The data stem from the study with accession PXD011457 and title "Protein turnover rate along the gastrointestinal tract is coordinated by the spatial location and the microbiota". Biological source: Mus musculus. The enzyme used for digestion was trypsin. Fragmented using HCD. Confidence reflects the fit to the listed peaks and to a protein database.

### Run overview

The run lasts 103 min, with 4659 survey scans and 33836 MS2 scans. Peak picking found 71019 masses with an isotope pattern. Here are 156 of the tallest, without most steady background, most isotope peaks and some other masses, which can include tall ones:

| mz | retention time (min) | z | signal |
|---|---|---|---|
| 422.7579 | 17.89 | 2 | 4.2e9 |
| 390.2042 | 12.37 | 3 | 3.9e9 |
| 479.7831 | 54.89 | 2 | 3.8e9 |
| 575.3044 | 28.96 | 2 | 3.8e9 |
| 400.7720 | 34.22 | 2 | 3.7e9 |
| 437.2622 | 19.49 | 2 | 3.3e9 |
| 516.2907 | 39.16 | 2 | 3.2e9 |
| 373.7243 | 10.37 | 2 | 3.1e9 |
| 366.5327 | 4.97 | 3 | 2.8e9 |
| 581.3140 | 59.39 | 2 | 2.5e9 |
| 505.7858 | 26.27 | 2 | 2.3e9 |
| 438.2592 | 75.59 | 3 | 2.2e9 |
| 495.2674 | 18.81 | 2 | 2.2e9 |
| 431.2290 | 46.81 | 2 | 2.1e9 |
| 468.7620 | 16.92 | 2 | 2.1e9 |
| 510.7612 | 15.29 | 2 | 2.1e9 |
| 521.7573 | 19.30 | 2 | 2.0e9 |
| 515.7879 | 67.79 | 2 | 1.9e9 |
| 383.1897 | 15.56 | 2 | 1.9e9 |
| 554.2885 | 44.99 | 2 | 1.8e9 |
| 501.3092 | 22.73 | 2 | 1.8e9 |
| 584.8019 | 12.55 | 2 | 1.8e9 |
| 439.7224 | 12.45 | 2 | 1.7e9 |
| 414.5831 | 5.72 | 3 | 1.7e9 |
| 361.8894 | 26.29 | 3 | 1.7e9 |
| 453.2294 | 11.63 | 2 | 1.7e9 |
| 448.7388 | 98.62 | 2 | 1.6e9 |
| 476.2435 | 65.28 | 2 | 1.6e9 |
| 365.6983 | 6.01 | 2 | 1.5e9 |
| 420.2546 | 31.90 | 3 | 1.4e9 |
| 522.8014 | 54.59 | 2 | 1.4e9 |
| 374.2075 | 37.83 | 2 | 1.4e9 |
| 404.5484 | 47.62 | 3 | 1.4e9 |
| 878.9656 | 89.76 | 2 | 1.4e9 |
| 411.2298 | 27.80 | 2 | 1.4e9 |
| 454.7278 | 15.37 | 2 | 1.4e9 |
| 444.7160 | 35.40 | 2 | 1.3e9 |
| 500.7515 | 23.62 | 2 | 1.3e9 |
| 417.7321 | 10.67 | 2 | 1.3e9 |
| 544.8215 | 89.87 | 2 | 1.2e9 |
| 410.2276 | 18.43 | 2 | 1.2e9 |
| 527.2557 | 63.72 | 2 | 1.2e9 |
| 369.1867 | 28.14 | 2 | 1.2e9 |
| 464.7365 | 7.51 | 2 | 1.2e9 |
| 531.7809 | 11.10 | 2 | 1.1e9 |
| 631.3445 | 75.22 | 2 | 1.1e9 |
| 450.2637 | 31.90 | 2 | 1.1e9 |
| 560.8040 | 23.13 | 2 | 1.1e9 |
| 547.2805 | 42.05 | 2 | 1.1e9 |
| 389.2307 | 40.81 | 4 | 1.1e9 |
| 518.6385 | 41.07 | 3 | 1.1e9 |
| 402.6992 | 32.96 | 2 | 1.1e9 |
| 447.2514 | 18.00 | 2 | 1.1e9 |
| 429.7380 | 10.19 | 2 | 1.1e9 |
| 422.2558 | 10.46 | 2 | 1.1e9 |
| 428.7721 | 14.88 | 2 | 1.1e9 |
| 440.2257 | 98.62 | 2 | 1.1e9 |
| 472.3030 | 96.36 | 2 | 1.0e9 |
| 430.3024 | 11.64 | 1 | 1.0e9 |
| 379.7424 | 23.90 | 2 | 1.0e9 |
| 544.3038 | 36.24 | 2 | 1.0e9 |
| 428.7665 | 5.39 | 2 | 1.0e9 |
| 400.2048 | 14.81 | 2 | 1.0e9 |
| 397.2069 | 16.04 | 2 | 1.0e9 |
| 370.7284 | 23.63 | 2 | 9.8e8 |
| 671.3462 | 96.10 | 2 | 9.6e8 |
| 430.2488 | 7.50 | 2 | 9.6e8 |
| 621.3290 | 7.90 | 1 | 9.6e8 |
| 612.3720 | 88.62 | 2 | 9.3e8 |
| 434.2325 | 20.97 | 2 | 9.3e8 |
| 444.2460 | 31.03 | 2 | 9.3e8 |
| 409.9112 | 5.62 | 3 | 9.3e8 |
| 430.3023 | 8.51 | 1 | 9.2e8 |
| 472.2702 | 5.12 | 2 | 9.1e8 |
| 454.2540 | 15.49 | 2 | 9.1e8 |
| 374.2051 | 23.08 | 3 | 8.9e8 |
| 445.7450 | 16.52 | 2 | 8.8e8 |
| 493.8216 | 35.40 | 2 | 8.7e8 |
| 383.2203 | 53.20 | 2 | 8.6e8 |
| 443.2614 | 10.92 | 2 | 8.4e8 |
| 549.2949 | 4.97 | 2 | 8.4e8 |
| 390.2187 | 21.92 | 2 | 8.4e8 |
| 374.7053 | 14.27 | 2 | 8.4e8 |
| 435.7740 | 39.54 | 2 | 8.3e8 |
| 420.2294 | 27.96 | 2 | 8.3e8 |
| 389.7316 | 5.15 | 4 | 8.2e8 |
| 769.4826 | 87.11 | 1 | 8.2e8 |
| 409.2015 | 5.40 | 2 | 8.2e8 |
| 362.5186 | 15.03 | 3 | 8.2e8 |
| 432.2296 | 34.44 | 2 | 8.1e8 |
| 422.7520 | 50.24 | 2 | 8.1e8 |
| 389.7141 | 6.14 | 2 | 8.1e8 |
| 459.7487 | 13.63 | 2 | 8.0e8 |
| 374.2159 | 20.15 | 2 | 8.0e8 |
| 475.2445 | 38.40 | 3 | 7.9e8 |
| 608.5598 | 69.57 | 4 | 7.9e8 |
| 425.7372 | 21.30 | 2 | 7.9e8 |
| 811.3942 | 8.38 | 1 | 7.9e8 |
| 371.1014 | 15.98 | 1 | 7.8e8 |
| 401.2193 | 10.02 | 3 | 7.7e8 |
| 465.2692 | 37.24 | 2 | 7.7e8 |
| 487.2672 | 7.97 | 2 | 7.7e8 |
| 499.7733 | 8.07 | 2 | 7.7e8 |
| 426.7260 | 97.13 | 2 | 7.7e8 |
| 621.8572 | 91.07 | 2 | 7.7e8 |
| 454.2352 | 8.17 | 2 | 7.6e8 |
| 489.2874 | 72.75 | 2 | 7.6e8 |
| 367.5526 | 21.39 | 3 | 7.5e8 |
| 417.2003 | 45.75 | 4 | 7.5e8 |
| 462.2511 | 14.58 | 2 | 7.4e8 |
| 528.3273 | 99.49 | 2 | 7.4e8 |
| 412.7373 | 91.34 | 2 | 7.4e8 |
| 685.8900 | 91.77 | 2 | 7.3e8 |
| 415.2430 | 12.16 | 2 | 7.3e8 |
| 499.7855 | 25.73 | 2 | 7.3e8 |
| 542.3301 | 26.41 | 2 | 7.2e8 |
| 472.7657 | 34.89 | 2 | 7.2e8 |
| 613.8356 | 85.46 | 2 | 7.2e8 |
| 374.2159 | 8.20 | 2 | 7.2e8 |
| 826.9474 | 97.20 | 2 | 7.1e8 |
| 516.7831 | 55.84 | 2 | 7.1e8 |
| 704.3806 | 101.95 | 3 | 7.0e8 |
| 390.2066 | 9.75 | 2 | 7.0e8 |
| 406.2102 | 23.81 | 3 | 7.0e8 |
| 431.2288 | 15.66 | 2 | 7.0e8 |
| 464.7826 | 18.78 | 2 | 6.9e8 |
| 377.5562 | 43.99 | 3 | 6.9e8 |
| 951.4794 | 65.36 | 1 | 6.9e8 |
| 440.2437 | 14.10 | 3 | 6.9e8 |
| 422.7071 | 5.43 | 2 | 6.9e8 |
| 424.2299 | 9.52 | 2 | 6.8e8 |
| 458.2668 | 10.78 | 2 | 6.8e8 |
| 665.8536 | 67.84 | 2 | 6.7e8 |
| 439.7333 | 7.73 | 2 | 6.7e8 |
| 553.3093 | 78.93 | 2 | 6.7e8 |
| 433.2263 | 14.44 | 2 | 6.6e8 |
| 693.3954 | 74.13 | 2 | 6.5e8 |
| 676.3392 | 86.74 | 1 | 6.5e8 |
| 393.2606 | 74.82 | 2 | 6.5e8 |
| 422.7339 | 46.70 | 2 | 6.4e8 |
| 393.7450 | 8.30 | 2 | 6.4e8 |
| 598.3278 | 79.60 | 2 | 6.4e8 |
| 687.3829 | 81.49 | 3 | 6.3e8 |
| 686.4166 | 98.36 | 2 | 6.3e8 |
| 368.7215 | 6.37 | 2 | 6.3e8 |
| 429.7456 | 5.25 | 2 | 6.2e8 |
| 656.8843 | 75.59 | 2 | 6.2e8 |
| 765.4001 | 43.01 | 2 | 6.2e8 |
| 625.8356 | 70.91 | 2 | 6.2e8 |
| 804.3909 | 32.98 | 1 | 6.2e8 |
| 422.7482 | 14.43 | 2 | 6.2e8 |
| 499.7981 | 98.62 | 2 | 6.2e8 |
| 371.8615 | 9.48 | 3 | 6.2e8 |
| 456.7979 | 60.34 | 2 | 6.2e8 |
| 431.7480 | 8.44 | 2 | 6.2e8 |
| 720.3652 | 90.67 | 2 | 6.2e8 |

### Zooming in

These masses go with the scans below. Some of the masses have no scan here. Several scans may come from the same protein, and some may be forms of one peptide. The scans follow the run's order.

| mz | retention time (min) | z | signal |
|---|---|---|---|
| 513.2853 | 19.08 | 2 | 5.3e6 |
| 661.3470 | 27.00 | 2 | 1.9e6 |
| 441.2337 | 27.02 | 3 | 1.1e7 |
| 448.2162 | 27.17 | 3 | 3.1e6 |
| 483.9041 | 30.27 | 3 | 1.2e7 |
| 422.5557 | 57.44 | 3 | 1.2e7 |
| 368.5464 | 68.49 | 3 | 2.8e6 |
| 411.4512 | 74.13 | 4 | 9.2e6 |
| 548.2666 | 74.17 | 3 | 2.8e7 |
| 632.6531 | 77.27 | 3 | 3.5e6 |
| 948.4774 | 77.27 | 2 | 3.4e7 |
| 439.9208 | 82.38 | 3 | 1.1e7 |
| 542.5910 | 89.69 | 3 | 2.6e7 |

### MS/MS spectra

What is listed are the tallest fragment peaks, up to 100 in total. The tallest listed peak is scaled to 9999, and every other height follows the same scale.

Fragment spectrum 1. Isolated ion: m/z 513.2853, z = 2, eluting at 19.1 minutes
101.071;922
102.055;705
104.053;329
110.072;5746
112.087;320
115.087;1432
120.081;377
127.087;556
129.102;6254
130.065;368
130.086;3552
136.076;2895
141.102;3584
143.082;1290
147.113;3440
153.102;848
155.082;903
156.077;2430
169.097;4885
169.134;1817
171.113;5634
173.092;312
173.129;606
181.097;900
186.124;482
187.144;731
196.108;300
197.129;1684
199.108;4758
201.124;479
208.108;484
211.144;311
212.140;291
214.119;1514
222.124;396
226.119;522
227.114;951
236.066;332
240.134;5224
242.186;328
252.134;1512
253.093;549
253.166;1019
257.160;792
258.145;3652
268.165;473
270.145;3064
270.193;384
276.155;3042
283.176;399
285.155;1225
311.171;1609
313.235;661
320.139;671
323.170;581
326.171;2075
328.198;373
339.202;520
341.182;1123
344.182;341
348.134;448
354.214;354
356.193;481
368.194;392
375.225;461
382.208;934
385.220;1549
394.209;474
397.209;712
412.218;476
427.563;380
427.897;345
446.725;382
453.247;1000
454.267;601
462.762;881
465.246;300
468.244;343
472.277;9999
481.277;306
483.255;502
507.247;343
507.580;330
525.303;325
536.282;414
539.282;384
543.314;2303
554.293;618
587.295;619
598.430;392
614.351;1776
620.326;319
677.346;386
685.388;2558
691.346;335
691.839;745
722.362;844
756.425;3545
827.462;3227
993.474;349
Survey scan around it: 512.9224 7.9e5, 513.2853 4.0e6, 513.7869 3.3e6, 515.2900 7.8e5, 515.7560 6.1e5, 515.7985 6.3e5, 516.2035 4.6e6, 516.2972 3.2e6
Rank 1: TPAAAAAPVEK (confident)
Fragment annotation: 147.11 = y1 | 276.16 = y2 | 375.23 = y3 | 472.28 = y4 | 543.31 = y5 | 614.35 = y6 | 685.39 = y7 | 756.43 = y8 | 827.46 = y9 | 462.76 = y10^2+ | 199.11 = b2 | 270.15 = b3 | 341.18 = b4 | 412.22 = b5 | 483.26 = b6 | 554.29 = b7 | 129.10 = y1-18 | 130.09 = y1-17 | 258.15 = y2-18 | 454.27 = y4-18 | 525.30 = y5-18 | 181.10 = b2-18 | 252.13 = b3-18 | 323.17 = b4-18 | 394.21 = b5-18 | 465.25 = b6-18 | 536.28 = b7-18 | 171.11 = a2 | 115.09 = internal-AA-28 | 141.10 = internal-PA-28 | 143.08 = internal-AA | 169.10 = internal-PA | 169.13 = internal-PV-28 | 197.13 = internal-PV | 214.12 = internal-AAA | 240.13 = internal-PAA | 268.17 = internal-APV | 285.16 = internal-AAAA | 311.17 = internal-PAAA | 326.17 = internal-PVE | 339.20 = internal-AAPV | 382.21 = internal-PAAAA | 397.21 = internal-APVE | 453.25 = internal-PAAAAA | 102.06 = immonium E

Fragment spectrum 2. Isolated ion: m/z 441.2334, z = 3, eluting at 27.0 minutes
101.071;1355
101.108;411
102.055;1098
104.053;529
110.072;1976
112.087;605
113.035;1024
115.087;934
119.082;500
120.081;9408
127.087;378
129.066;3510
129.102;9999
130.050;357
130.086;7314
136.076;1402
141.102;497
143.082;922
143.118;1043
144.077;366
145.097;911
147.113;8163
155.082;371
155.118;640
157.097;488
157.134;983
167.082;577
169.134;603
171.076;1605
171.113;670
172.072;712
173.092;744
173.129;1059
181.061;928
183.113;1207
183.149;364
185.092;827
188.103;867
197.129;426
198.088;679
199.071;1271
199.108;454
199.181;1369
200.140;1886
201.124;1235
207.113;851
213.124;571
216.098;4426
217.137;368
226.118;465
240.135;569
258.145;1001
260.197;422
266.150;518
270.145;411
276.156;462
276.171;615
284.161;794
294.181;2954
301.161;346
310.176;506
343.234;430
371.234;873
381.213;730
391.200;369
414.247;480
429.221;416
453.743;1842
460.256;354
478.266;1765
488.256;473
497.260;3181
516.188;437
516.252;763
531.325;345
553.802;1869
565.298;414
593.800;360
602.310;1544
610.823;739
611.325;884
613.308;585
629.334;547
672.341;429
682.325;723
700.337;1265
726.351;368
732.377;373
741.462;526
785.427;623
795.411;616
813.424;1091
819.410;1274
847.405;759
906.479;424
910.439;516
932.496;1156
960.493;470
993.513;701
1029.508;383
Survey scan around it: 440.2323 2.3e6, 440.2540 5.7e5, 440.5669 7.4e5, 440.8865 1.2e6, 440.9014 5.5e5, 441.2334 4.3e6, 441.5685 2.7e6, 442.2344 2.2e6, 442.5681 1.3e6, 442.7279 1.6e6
Rank 1: TNLSGRQSPSFK (confident)
Fragment annotation: 147.11 = y1 | 294.18 = y2 | 381.21 = y3 | 478.27 = y4 | 565.30 = y5 | 906.48 = y8 | 453.74 = y8^2+ | 993.51 = y9 | 497.26 = y9^2+ | 553.80 = y10^2+ | 610.82 = y11^2+ | 216.10 = b2 | 629.33 = b6 | 129.10 = y1-18 | 130.09 = y1-17 | 276.17 = y2-18 | 460.26 = y4-18 | 488.26 = y9-18^2+ | 602.31 = y11-17^2+ | 198.09 = b2-18 | 199.07 = b2-17 | 611.33 = b6-18 | 188.10 = a2 | 157.10 = internal-SP-28 | 167.08 = internal-SP-18 | 173.13 = internal-LS-28 | 183.11 = internal-LS-18 | 185.09 = internal-SP | 201.12 = internal-LS | 240.14 = internal-LSG-18 | 258.15 = internal-LSG | 301.16 = internal-SGR | 414.25 = internal-LSGR | 429.22 = internal-SGRQ | 101.07 = immonium Q | 101.11 = immonium K | 112.09 = immonium R-17 | 120.08 = immonium F

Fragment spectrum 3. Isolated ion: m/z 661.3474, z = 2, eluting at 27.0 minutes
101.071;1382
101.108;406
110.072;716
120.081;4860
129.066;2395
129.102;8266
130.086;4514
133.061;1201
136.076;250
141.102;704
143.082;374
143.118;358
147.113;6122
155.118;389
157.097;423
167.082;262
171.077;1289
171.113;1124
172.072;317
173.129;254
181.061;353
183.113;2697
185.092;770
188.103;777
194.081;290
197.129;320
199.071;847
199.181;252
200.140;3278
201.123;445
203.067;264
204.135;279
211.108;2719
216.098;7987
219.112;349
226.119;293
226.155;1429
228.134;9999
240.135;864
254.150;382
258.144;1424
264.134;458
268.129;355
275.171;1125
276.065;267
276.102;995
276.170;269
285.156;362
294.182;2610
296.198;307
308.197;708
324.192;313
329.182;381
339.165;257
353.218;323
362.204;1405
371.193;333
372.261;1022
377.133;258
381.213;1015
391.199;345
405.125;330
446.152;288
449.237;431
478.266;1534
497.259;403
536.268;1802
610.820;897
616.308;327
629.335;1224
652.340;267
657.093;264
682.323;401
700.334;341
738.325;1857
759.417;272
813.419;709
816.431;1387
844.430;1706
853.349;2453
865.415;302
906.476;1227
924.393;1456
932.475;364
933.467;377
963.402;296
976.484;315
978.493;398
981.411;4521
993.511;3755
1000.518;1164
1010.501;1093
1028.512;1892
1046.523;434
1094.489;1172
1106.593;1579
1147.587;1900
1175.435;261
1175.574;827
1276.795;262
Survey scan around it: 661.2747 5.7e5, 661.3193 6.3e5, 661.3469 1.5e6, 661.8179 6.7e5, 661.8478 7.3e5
Same neutral mass as scan 2, at another charge and at about the same time. Shared peaks include scan 2's y1, y2, y3, y4, y8, y9, y9^2+ and y11^2+.
Rank 1: TNLSGRQSPSFK (confident)
Fragment annotation: 147.11 = y1 | 294.18 = y2 | 381.21 = y3 | 478.27 = y4 | 906.48 = y8 | 993.51 = y9 | 497.26 = y9^2+ | 1106.59 = y10 | 610.82 = y11^2+ | 216.10 = b2 | 329.18 = b3 | 629.34 = b6 | 844.43 = b8 | 1028.51 = b10 | 1175.57 = b11 | 129.10 = y1-18 | 130.09 = y1-17 | 276.17 = y2-18 | 976.48 = y9-17 | 199.07 = b2-17 | 1010.50 = b10-18 | 188.10 = a2 | 816.43 = a8 | 1000.52 = a10 | 1147.59 = a11 | 652.34 = precursor-18^2+ | 240.14 = internal-LSG-18 | 258.14 = internal-LSG | 101.07 = immonium Q | 101.11 = immonium K | 120.08 = immonium F
Likely also present: LNLGADSDSSSQK (2+, m/z 661.31): 228.13 = b2 | 275.17 = y2 | 362.20 = y3 | 449.24 = y4 | 536.27 = y5 | 738.33 = y7 | 853.35 = y8 | 924.39 = y9 | 981.41 = y10 | 1094.49 = y11

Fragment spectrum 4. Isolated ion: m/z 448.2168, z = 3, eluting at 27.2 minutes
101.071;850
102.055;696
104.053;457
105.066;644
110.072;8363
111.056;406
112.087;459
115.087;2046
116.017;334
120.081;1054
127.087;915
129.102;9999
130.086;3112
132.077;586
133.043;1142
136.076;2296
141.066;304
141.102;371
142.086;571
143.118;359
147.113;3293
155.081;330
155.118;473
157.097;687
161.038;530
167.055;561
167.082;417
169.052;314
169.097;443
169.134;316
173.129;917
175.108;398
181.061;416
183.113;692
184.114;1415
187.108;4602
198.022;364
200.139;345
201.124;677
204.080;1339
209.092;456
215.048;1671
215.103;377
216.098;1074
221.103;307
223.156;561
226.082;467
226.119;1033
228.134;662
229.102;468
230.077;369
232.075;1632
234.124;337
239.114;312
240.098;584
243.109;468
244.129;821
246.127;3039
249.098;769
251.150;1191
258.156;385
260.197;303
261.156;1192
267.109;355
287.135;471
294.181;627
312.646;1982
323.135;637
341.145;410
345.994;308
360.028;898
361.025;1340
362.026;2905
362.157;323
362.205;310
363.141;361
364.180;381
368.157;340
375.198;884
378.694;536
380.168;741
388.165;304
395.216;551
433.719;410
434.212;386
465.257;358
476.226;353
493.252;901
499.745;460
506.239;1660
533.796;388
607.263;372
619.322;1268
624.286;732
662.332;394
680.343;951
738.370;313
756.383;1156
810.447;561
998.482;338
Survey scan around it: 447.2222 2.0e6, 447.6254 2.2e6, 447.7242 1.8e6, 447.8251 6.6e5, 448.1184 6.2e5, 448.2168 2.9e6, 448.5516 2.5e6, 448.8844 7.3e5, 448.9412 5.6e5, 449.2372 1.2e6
Rank 1: AC[+57.0215]INQHLMNNK (confident)
Fragment annotation: 147.11 = y1 | 261.16 = y2 | 375.20 = y3 | 506.24 = y4 | 619.32 = y5 | 756.38 = y6 | 378.69 = y6^2+ | 998.48 = y8 | 499.75 = y8^2+ | 232.08 = b2 | 129.10 = y1-18 | 130.09 = y1-17 | 244.13 = y2-17 | 434.21 = y7-17^2+ | 204.08 = a2 | 380.17 = internal-NQH | 388.17 = internal-C[+57.0215]IN | 493.25 = internal-INQH | 101.07 = immonium Q | 104.05 = immonium M | 110.07 = immonium H | 133.04 = immonium C(cam)

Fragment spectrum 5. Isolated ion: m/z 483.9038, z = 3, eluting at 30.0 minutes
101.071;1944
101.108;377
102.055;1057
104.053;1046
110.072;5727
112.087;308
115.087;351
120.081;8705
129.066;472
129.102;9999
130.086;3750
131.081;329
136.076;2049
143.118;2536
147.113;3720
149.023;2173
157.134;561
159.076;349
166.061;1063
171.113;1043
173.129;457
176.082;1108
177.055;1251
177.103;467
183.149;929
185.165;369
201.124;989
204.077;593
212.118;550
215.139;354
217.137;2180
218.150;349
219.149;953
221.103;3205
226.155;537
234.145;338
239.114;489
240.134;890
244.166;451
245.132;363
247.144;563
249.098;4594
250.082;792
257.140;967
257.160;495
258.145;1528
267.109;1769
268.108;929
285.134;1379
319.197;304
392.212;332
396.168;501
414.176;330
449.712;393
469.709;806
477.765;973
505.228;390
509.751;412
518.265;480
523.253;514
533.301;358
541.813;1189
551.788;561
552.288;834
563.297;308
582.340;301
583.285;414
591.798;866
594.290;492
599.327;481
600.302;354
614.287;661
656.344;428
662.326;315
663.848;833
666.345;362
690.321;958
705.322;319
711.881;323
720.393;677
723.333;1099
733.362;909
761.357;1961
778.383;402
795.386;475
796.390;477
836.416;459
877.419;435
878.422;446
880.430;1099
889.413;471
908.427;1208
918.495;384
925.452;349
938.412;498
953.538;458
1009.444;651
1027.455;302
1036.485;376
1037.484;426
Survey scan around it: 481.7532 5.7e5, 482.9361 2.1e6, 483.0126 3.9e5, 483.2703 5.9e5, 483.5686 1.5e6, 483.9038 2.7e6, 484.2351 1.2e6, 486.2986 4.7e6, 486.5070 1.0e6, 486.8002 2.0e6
Rank 1: EHFGAREEAFQK at M+1 (fairly confident)
Fragment annotation: 147.11 = y1 | 247.14 = y4^2+ | 518.27 = y9^2+ | 591.80 = y10^2+ | 267.11 = b2 | 414.18 = b3 | 1027.46 = b9 | 129.10 = y1-18 | 130.09 = y1-17 | 257.16 = y2-18 | 258.15 = y2-17 | 509.75 = y9-17^2+ | 583.29 = y10-17^2+ | 249.10 = b2-18 | 396.17 = b3-18 | 938.41 = b8-18 | 469.71 = b8-18^2+ | 1009.44 = b9-18 | 505.23 = b9-18^2+ | 102.06 = a1 | 239.11 = a2 | 101.07 = immonium Q | 101.11 = immonium K | 110.07 = immonium H | 112.09 = immonium R-17 | 120.08 = immonium F

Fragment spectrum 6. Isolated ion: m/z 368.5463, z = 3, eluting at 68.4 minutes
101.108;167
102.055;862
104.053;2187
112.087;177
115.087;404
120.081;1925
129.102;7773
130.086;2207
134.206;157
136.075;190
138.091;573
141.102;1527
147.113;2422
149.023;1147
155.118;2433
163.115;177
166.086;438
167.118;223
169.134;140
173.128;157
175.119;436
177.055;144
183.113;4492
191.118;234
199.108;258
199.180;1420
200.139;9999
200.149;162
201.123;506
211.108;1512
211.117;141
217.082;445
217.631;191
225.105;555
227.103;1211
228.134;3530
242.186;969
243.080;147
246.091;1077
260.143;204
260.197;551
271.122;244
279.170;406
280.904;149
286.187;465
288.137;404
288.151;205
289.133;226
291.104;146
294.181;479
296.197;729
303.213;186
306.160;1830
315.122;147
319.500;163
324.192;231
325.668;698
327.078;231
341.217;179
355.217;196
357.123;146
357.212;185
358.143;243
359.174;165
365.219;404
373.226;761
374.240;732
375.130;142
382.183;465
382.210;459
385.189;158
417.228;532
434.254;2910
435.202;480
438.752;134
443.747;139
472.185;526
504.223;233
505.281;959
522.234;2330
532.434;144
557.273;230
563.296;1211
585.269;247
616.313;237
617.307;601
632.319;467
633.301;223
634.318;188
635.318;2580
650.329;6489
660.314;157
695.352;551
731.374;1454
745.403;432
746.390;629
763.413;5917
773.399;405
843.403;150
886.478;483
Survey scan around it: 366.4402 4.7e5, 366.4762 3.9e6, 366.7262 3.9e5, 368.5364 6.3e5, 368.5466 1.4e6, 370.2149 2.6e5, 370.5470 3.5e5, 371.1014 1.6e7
Rank 1: INILSEMRK (confident)
Fragment annotation: 147.11 = y1 | 303.21 = y2 | 434.25 = y3 | 217.63 = y3^2+ | 563.30 = y4 | 650.33 = y5 | 325.67 = y5^2+ | 763.41 = y6 | 382.21 = y6^2+ | 438.75 = y7^2+ | 228.13 = b2 | 341.22 = b3 | 129.10 = y1-18 | 130.09 = y1-17 | 286.19 = y2-17 | 417.23 = y3-17 | 632.32 = y5-18 | 633.30 = y5-17 | 745.40 = y6-18 | 746.39 = y6-17 | 211.11 = b2-17 | 324.19 = b3-17 | 200.14 = a2 | 173.13 = internal-LS-28 | 183.11 = internal-LS-18 | 201.12 = internal-LS | 217.08 = internal-SE | 288.15 = internal-MR | 504.22 = internal-SEMR | 101.11 = immonium K | 102.06 = immonium E | 104.05 = immonium M | 112.09 = immonium R-17
Likely also present: LKMPEMNIK (3+, m/z 368.54): 242.19 = b2 | 260.20 = y2 | 373.23 = b3 | 374.24 = y3 | 505.28 = y4 | 634.32 = y5 | 731.37 = y6

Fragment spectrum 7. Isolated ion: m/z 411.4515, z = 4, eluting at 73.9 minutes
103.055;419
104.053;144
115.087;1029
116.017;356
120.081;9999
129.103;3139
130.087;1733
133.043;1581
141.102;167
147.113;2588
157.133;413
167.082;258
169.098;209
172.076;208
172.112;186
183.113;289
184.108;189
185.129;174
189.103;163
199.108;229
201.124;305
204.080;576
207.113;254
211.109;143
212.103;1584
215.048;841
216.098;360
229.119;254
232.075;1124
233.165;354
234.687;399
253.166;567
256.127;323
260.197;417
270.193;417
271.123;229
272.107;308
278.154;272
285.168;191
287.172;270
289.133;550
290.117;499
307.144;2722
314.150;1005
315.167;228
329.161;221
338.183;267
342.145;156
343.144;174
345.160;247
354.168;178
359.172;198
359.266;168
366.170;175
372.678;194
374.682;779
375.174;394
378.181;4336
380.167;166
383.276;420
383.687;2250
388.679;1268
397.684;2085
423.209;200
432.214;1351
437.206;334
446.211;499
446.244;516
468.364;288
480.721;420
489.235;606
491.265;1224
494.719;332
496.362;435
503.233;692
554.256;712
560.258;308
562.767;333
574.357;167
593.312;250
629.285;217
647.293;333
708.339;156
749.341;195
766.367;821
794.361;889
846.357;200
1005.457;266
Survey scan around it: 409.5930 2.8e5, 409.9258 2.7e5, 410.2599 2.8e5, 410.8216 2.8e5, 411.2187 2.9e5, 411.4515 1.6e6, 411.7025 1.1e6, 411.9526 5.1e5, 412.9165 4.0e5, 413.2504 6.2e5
Rank 1: C[+57.0215]KRDSFPNFLAC[+57.0215]K (confident)
Fragment annotation: 147.11 = y1 | 307.14 = y2 | 378.18 = y3 | 491.27 = y4 | 289.13 = b2 | 560.26 = b4 | 647.29 = b5 | 794.36 = b6 | 397.68 = b6^2+ | 446.21 = b7^2+ | 1005.46 = b8 | 503.23 = b8^2+ | 129.10 = y1-18 | 130.09 = y1-17 | 290.12 = y2-17 | 271.12 = b2-18 | 272.11 = b2-17 | 629.29 = b5-18 | 388.68 = b6-18^2+ | 437.21 = b7-18^2+ | 494.72 = b8-17^2+ | 133.04 = a1 | 766.37 = a6 | 157.13 = internal-LA-28 | 184.11 = internal-PN-28 | 185.13 = internal-LA | 204.08 = internal-AC[+57.0215]-28 | 212.10 = internal-PN | 232.08 = internal-AC[+57.0215] | 345.16 = internal-LAC[+57.0215] | 359.17 = internal-FPN | 446.24 = internal-NFLA | 120.08 = immonium F

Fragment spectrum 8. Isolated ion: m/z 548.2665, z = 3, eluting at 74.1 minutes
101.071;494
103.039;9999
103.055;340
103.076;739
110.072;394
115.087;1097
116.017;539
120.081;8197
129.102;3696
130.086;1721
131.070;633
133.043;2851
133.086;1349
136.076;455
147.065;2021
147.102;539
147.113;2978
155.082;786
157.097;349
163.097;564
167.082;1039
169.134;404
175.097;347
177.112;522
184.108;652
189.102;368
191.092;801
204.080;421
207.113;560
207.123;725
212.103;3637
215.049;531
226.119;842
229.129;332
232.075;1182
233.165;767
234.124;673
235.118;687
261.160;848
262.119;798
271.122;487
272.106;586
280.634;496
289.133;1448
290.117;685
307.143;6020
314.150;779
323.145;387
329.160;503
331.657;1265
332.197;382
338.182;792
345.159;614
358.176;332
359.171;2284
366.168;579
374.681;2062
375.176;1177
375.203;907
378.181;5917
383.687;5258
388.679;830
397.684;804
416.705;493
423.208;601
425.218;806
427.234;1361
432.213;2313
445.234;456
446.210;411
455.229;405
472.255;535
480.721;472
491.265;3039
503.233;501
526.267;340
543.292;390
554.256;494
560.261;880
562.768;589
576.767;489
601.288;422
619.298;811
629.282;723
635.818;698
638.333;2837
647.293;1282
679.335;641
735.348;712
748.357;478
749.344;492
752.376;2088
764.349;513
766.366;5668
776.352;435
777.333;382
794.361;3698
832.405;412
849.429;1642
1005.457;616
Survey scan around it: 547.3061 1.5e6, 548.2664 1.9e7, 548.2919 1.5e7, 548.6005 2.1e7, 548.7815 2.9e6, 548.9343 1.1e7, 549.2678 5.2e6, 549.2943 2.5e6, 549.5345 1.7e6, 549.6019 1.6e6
Same neutral mass as scan 7, in a different charge state and at about the same time. Recurring here: that scan's b6^2+, b7^2+, b8, b8^2+, y1, y2, y3 and y4.
Rank 1: C[+57.0215]KRDSFPNFLAC[+57.0215]K (confident)
Fragment annotation: 147.11 = y1 | 307.14 = y2 | 378.18 = y3 | 491.27 = y4 | 638.33 = y5 | 752.38 = y6 | 849.43 = y7 | 425.22 = y7^2+ | 289.13 = b2 | 445.23 = b3 | 560.26 = b4 | 280.63 = b4^2+ | 647.29 = b5 | 794.36 = b6 | 397.68 = b6^2+ | 446.21 = b7^2+ | 1005.46 = b8 | 503.23 = b8^2+ | 576.77 = b9^2+ | 129.10 = y1-18 | 130.09 = y1-17 | 290.12 = y2-17 | 735.35 = y6-17 | 832.41 = y7-17 | 416.71 = y7-17^2+ | 271.12 = b2-18 | 272.11 = b2-17 | 629.28 = b5-18 | 776.35 = b6-18 | 777.33 = b6-17 | 388.68 = b6-18^2+ | 133.04 = a1 | 619.30 = a5 | 766.37 = a6 | 184.11 = internal-PN-28 | 204.08 = internal-AC[+57.0215]-28 | 212.10 = internal-PN | 232.08 = internal-AC[+57.0215] | 233.17 = internal-FL-28 | 234.12 = internal-NF-28 | 261.16 = internal-FL | 262.12 = internal-NF | 332.20 = internal-FLA | 345.16 = internal-LAC[+57.0215] | 359.17 = internal-FPN | 375.20 = internal-NFL | 472.26 = internal-PNFL | 543.29 = internal-PNFLA | 120.08 = immonium F

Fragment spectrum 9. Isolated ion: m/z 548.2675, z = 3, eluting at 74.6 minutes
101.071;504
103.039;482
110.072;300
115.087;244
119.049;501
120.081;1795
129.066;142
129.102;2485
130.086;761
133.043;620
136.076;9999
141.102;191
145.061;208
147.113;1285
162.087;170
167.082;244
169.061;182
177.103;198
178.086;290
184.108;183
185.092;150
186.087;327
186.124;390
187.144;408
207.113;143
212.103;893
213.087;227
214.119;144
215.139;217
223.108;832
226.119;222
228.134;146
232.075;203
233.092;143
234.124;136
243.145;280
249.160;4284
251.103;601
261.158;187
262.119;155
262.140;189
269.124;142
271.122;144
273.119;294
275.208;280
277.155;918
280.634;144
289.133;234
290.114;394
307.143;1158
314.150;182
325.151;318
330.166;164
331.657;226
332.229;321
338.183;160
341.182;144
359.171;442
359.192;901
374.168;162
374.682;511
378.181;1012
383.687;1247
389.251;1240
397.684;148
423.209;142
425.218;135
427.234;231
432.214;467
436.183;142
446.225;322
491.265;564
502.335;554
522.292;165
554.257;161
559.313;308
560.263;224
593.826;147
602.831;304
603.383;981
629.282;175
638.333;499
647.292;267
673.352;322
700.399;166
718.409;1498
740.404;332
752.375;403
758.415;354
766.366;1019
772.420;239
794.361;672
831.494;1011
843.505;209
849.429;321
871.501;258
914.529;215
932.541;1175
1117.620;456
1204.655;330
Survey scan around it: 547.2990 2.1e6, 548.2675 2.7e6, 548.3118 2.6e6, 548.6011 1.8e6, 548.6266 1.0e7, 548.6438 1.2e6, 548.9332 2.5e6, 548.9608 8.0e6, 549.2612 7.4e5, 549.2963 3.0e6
Same precursor as scan 8. The peaks in common include that scan's y1, y2, y3, y4, y5, y6, y7 and y7^2+.
Rank 1: C[+57.0215]KRDSFPNFLAC[+57.0215]K (confident)
Fragment annotation: 147.11 = y1 | 307.14 = y2 | 378.18 = y3 | 491.27 = y4 | 638.33 = y5 | 752.38 = y6 | 849.43 = y7 | 425.22 = y7^2+ | 289.13 = b2 | 560.26 = b4 | 280.63 = b4^2+ | 647.29 = b5 | 794.36 = b6 | 397.68 = b6^2+ | 129.10 = y1-18 | 130.09 = y1-17 | 290.11 = y2-17 | 271.12 = b2-18 | 629.28 = b5-18 | 133.04 = a1 | 766.37 = a6 | 120.08 = immonium F
Likely also present: YLYSGQTLDTLGGKK (3+, m/z 548.63): 275.21 = y2 | 277.16 = b2 | 332.23 = y3 | 389.25 = y4 | 502.34 = y5 | 603.38 = y6 | 718.41 = y7 | 831.49 = y8 | 932.54 = y9 | 1117.62 = y11 | 1204.66 = y12

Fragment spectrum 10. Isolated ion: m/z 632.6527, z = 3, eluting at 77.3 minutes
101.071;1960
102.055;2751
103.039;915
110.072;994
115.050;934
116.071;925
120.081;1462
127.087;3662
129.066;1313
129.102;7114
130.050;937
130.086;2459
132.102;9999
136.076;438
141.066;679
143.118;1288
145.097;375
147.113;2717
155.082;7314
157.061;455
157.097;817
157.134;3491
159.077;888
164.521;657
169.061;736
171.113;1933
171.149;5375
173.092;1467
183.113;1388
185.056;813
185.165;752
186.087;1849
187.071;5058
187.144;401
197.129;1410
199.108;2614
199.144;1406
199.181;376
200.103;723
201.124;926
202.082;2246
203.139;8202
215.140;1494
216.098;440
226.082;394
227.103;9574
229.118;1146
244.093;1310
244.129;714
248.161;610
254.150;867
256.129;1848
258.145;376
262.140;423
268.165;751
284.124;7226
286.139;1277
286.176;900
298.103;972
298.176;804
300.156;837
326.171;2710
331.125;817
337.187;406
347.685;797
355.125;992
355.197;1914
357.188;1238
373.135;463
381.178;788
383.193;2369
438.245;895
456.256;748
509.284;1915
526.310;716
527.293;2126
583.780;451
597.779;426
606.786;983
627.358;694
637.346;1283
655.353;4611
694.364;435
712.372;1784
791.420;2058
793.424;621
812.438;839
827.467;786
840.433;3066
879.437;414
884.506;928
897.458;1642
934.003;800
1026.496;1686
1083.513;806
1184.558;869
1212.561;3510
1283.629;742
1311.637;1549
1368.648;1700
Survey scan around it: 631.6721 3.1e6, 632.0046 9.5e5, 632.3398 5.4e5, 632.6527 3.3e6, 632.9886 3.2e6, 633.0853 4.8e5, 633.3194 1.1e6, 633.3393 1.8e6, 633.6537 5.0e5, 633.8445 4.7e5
Rank 1: EARVAQGQGEGEVGPEVAL (confident)
Fragment annotation: 132.10 = y1 | 203.14 = y2 | 357.19 = b3 | 456.26 = b4 | 527.29 = b5 | 655.35 = b6 | 712.37 = b7 | 840.43 = b8 | 897.46 = b9 | 1026.50 = b10 | 1083.51 = b11 | 1212.56 = b12 | 606.79 = b12^2+ | 1311.64 = b13 | 1368.65 = b14 | 438.25 = b4-18 | 509.28 = b5-18 | 637.35 = b6-18 | 694.36 = b7-18 | 347.69 = b7-18^2+ | 879.44 = b9-18 | 597.78 = b12-18^2+ | 102.06 = a1 | 173.09 = a2 | 627.36 = a6 | 812.44 = a8 | 1184.56 = a12 | 1283.63 = a13 | 226.08 = internal-GEG-18 | 244.09 = internal-GEG | 254.15 = internal-VGP | 284.12 = internal-GPE | 286.14 = internal-GEV | 300.16 = internal-EVA | 326.17 = internal-PEV | 373.14 = internal-GEGE | 383.19 = internal-EVGP | 101.07 = immonium Q

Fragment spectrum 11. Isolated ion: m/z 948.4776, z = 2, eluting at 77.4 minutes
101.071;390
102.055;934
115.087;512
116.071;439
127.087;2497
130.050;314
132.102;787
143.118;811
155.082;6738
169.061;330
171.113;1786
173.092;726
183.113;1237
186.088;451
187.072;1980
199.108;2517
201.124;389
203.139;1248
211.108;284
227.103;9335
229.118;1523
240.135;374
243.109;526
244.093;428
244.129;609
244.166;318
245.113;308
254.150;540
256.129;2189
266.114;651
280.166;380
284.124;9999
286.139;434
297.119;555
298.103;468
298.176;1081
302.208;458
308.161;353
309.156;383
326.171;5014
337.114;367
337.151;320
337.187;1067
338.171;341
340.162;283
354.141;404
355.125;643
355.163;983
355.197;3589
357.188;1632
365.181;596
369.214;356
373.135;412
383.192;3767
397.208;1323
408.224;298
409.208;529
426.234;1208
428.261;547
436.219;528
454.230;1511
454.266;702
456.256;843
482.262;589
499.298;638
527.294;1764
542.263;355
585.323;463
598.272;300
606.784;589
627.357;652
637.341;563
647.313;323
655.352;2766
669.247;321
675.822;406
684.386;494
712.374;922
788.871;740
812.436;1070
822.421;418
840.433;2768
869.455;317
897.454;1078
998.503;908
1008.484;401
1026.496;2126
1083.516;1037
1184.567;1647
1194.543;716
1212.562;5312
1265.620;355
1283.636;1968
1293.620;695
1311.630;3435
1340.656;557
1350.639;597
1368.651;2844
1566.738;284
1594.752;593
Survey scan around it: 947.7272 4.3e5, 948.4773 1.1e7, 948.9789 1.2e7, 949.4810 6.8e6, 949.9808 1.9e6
The same neutral mass as scan 10, at another charge and at about the same time. Shared peaks include that scan's b10, b11, b12, b12^2+, b13, b14, y1 and y2.
Rank 1: EARVAQGQGEGEVGPEVAL (confident)
Fragment annotation: 132.10 = y1 | 203.14 = y2 | 302.21 = y3 | 585.32 = y6 | 357.19 = b3 | 456.26 = b4 | 527.29 = b5 | 655.35 = b6 | 712.37 = b7 | 840.43 = b8 | 897.45 = b9 | 1026.50 = b10 | 1083.52 = b11 | 542.26 = b11^2+ | 1212.56 = b12 | 606.78 = b12^2+ | 1311.63 = b13 | 1368.65 = b14 | 1594.75 = b16 | 340.16 = b3-17 | 637.34 = b6-18 | 822.42 = b8-18 | 1008.48 = b10-18 | 1194.54 = b12-18 | 598.27 = b12-17^2+ | 1293.62 = b13-18 | 647.31 = b13-18^2+ | 1350.64 = b14-18 | 675.82 = b14-18^2+ | 788.87 = b16-18^2+ | 102.06 = a1 | 173.09 = a2 | 428.26 = a4 | 499.30 = a5 | 627.36 = a6 | 812.44 = a8 | 869.46 = a9 | 998.50 = a10 | 1184.57 = a12 | 1283.64 = a13 | 1340.66 = a14 | 243.11 = internal-GQG | 244.09 = internal-GEG | 254.15 = internal-VGP | 266.11 = internal-GPE-18 | 284.12 = internal-GPE | 286.14 = internal-GEV | 308.16 = internal-PEV-18 | 326.17 = internal-PEV | 373.14 = internal-GEGE | 383.19 = internal-EVGP | 397.21 = internal-PEVA | 101.07 = immonium Q

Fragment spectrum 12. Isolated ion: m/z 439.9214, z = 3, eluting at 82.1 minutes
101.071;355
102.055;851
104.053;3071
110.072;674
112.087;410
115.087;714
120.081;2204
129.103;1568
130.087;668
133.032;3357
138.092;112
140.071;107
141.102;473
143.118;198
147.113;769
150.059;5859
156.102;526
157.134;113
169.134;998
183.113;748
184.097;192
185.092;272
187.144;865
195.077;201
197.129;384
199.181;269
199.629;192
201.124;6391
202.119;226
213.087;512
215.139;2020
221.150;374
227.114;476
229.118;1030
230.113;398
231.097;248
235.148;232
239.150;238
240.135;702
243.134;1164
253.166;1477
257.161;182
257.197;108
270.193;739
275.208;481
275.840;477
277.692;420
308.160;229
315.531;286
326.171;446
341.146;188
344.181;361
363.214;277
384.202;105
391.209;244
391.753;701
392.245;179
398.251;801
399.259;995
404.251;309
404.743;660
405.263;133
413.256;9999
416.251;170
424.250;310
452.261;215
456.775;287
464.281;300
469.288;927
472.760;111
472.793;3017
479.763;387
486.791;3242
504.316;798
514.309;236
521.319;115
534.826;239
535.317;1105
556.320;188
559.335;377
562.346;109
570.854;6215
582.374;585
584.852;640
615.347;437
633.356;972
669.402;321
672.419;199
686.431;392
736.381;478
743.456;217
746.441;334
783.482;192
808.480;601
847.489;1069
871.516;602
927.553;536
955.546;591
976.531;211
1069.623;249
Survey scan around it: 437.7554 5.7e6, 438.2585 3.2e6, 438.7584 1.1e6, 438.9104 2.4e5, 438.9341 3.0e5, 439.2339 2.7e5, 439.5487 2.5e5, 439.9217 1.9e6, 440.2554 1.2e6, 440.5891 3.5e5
Rank 1: LRQALSRFPVM (confident)
Fragment annotation: 150.06 = y1 | 736.38 = y6 | 270.19 = b2 | 398.25 = b3 | 199.63 = b3^2+ | 469.29 = b4 | 235.15 = b4^2+ | 582.37 = b5 | 669.40 = b6 | 413.26 = b7^2+ | 486.79 = b8^2+ | 1069.62 = b9 | 535.32 = b9^2+ | 584.85 = b10^2+ | 253.17 = b2-17 | 452.26 = b4-17 | 808.48 = b7-17 | 404.25 = b7-18^2+ | 404.74 = b7-17^2+ | 955.55 = b8-17 | 391.21 = internal-SRF | 101.07 = immonium Q | 104.05 = immonium M | 112.09 = immonium R-17 | 120.08 = immonium F

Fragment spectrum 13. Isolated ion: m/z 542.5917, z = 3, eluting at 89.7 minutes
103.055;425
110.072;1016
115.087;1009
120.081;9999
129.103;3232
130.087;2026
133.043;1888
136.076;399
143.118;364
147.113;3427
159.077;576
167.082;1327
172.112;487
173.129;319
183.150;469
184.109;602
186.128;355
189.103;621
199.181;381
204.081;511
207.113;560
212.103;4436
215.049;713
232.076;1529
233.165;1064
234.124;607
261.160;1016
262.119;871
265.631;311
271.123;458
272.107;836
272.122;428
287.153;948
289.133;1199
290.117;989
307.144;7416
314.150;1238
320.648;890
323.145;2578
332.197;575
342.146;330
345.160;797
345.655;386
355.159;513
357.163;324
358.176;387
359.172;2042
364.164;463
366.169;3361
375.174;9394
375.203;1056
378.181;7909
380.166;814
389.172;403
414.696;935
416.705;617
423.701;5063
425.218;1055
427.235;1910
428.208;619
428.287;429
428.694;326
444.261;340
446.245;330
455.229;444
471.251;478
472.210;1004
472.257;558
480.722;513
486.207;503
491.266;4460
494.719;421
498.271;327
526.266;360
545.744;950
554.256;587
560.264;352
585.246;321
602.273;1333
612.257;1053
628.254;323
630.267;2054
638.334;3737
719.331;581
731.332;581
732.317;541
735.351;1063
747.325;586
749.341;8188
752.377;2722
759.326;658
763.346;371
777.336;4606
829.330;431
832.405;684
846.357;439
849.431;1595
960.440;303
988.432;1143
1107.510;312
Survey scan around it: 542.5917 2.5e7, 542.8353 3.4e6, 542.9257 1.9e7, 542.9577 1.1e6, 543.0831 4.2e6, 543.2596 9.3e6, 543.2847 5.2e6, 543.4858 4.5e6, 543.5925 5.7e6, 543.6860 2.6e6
Relative to scan 7, this peptide measures about 17.02 Da lighter. The peaks in common include that scan's y1, y2, y3 and y4. Shifted by that mass, divided by the ion's charge: that scan's b2 to 272.11, b5 to 630.27, b6 to 777.34, b6^2+ to 389.17, b8 to 988.43.
Rank 1: C[+39.9949]KRDSFPNFLAC[+57.0215]K (leaning)
Fragment annotation: 147.11 = y1 | 307.14 = y2 | 378.18 = y3 | 491.27 = y4 | 638.33 = y5 | 752.38 = y6 | 849.43 = y7 | 425.22 = y7^2+ | 272.11 = b2 | 428.21 = b3 | 272.12 = b4^2+ | 630.27 = b5 | 777.34 = b6 | 389.17 = b6^2+ | 988.43 = b8 | 494.72 = b8^2+ | 129.10 = y1-18 | 130.09 = y1-17 | 289.13 = y2-18 | 290.12 = y2-17 | 735.35 = y6-17 | 832.41 = y7-17 | 416.71 = y7-17^2+ | 612.26 = b5-18 | 759.33 = b6-18 | 380.17 = b6-18^2+ | 428.69 = b7-18^2+ | 486.21 = b8-17^2+ | 731.33 = b12-18^2+ | 602.27 = a5 | 749.34 = a6 | 960.44 = a8 | 184.11 = internal-PN-28 | 204.08 = internal-AC[+57.0215]-28 | 212.10 = internal-PN | 232.08 = internal-AC[+57.0215] | 233.17 = internal-FL-28 | 234.12 = internal-NF-28 | 261.16 = internal-FL | 262.12 = internal-NF | 332.20 = internal-FLA | 345.16 = internal-LAC[+57.0215] | 359.17 = internal-FPN | 375.20 = internal-NFL | 472.26 = internal-PNFL | 120.08 = immonium F | 133.04 = immonium C(cam)

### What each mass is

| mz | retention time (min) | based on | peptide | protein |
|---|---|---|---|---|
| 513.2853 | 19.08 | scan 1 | TPAAAAAPVEK | Clip1 |
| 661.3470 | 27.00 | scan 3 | TNLSGRQSPSFK | Ppp4r3a |
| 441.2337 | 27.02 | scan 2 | TNLSGRQSPSFK | Ppp4r3a |
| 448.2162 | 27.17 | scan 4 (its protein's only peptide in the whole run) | AC[+57.0215]INQHLMNNK | Rnf123 (rests on one peptide) |
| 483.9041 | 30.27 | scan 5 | EHFGAREEAFQK at M+1 | Clip1 |
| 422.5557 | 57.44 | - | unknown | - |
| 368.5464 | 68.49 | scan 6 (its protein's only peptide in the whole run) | INILSEMRK | Pla2g4c (rests on one peptide) |
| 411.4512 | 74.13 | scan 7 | C[+57.0215]KRDSFPNFLAC[+57.0215]K | Ndufb7 |
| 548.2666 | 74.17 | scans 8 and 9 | C[+57.0215]KRDSFPNFLAC[+57.0215]K | Ndufb7 |
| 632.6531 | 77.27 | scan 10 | EARVAQGQGEGEVGPEVAL | Ndufb7 |
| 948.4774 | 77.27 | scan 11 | EARVAQGQGEGEVGPEVAL | Ndufb7 |
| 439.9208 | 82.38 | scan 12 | LRQALSRFPVM | Snx9 |
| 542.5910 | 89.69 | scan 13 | C[+39.9949]KRDSFPNFLAC[+57.0215]K (uncertain) | Ndufb7, if the peptide is right |

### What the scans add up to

- Scans 1 and 5: 2 peptides of CAP-Gly domain-containing linker protein 1 (Clip1, Q922J3). These scans cover residues 25-35 and 528-539 of its 1391 residues.
- Scans 7, 8, 9, 10 and 11: 2 peptides of NADH dehydrogenase [ubiquinone] 1 beta subcomplex subunit 7 (Ndufb7, Q9CR61). These scans cover residues 69-81 and 119-137 of its 137 residues. Scan 13 may belong here too.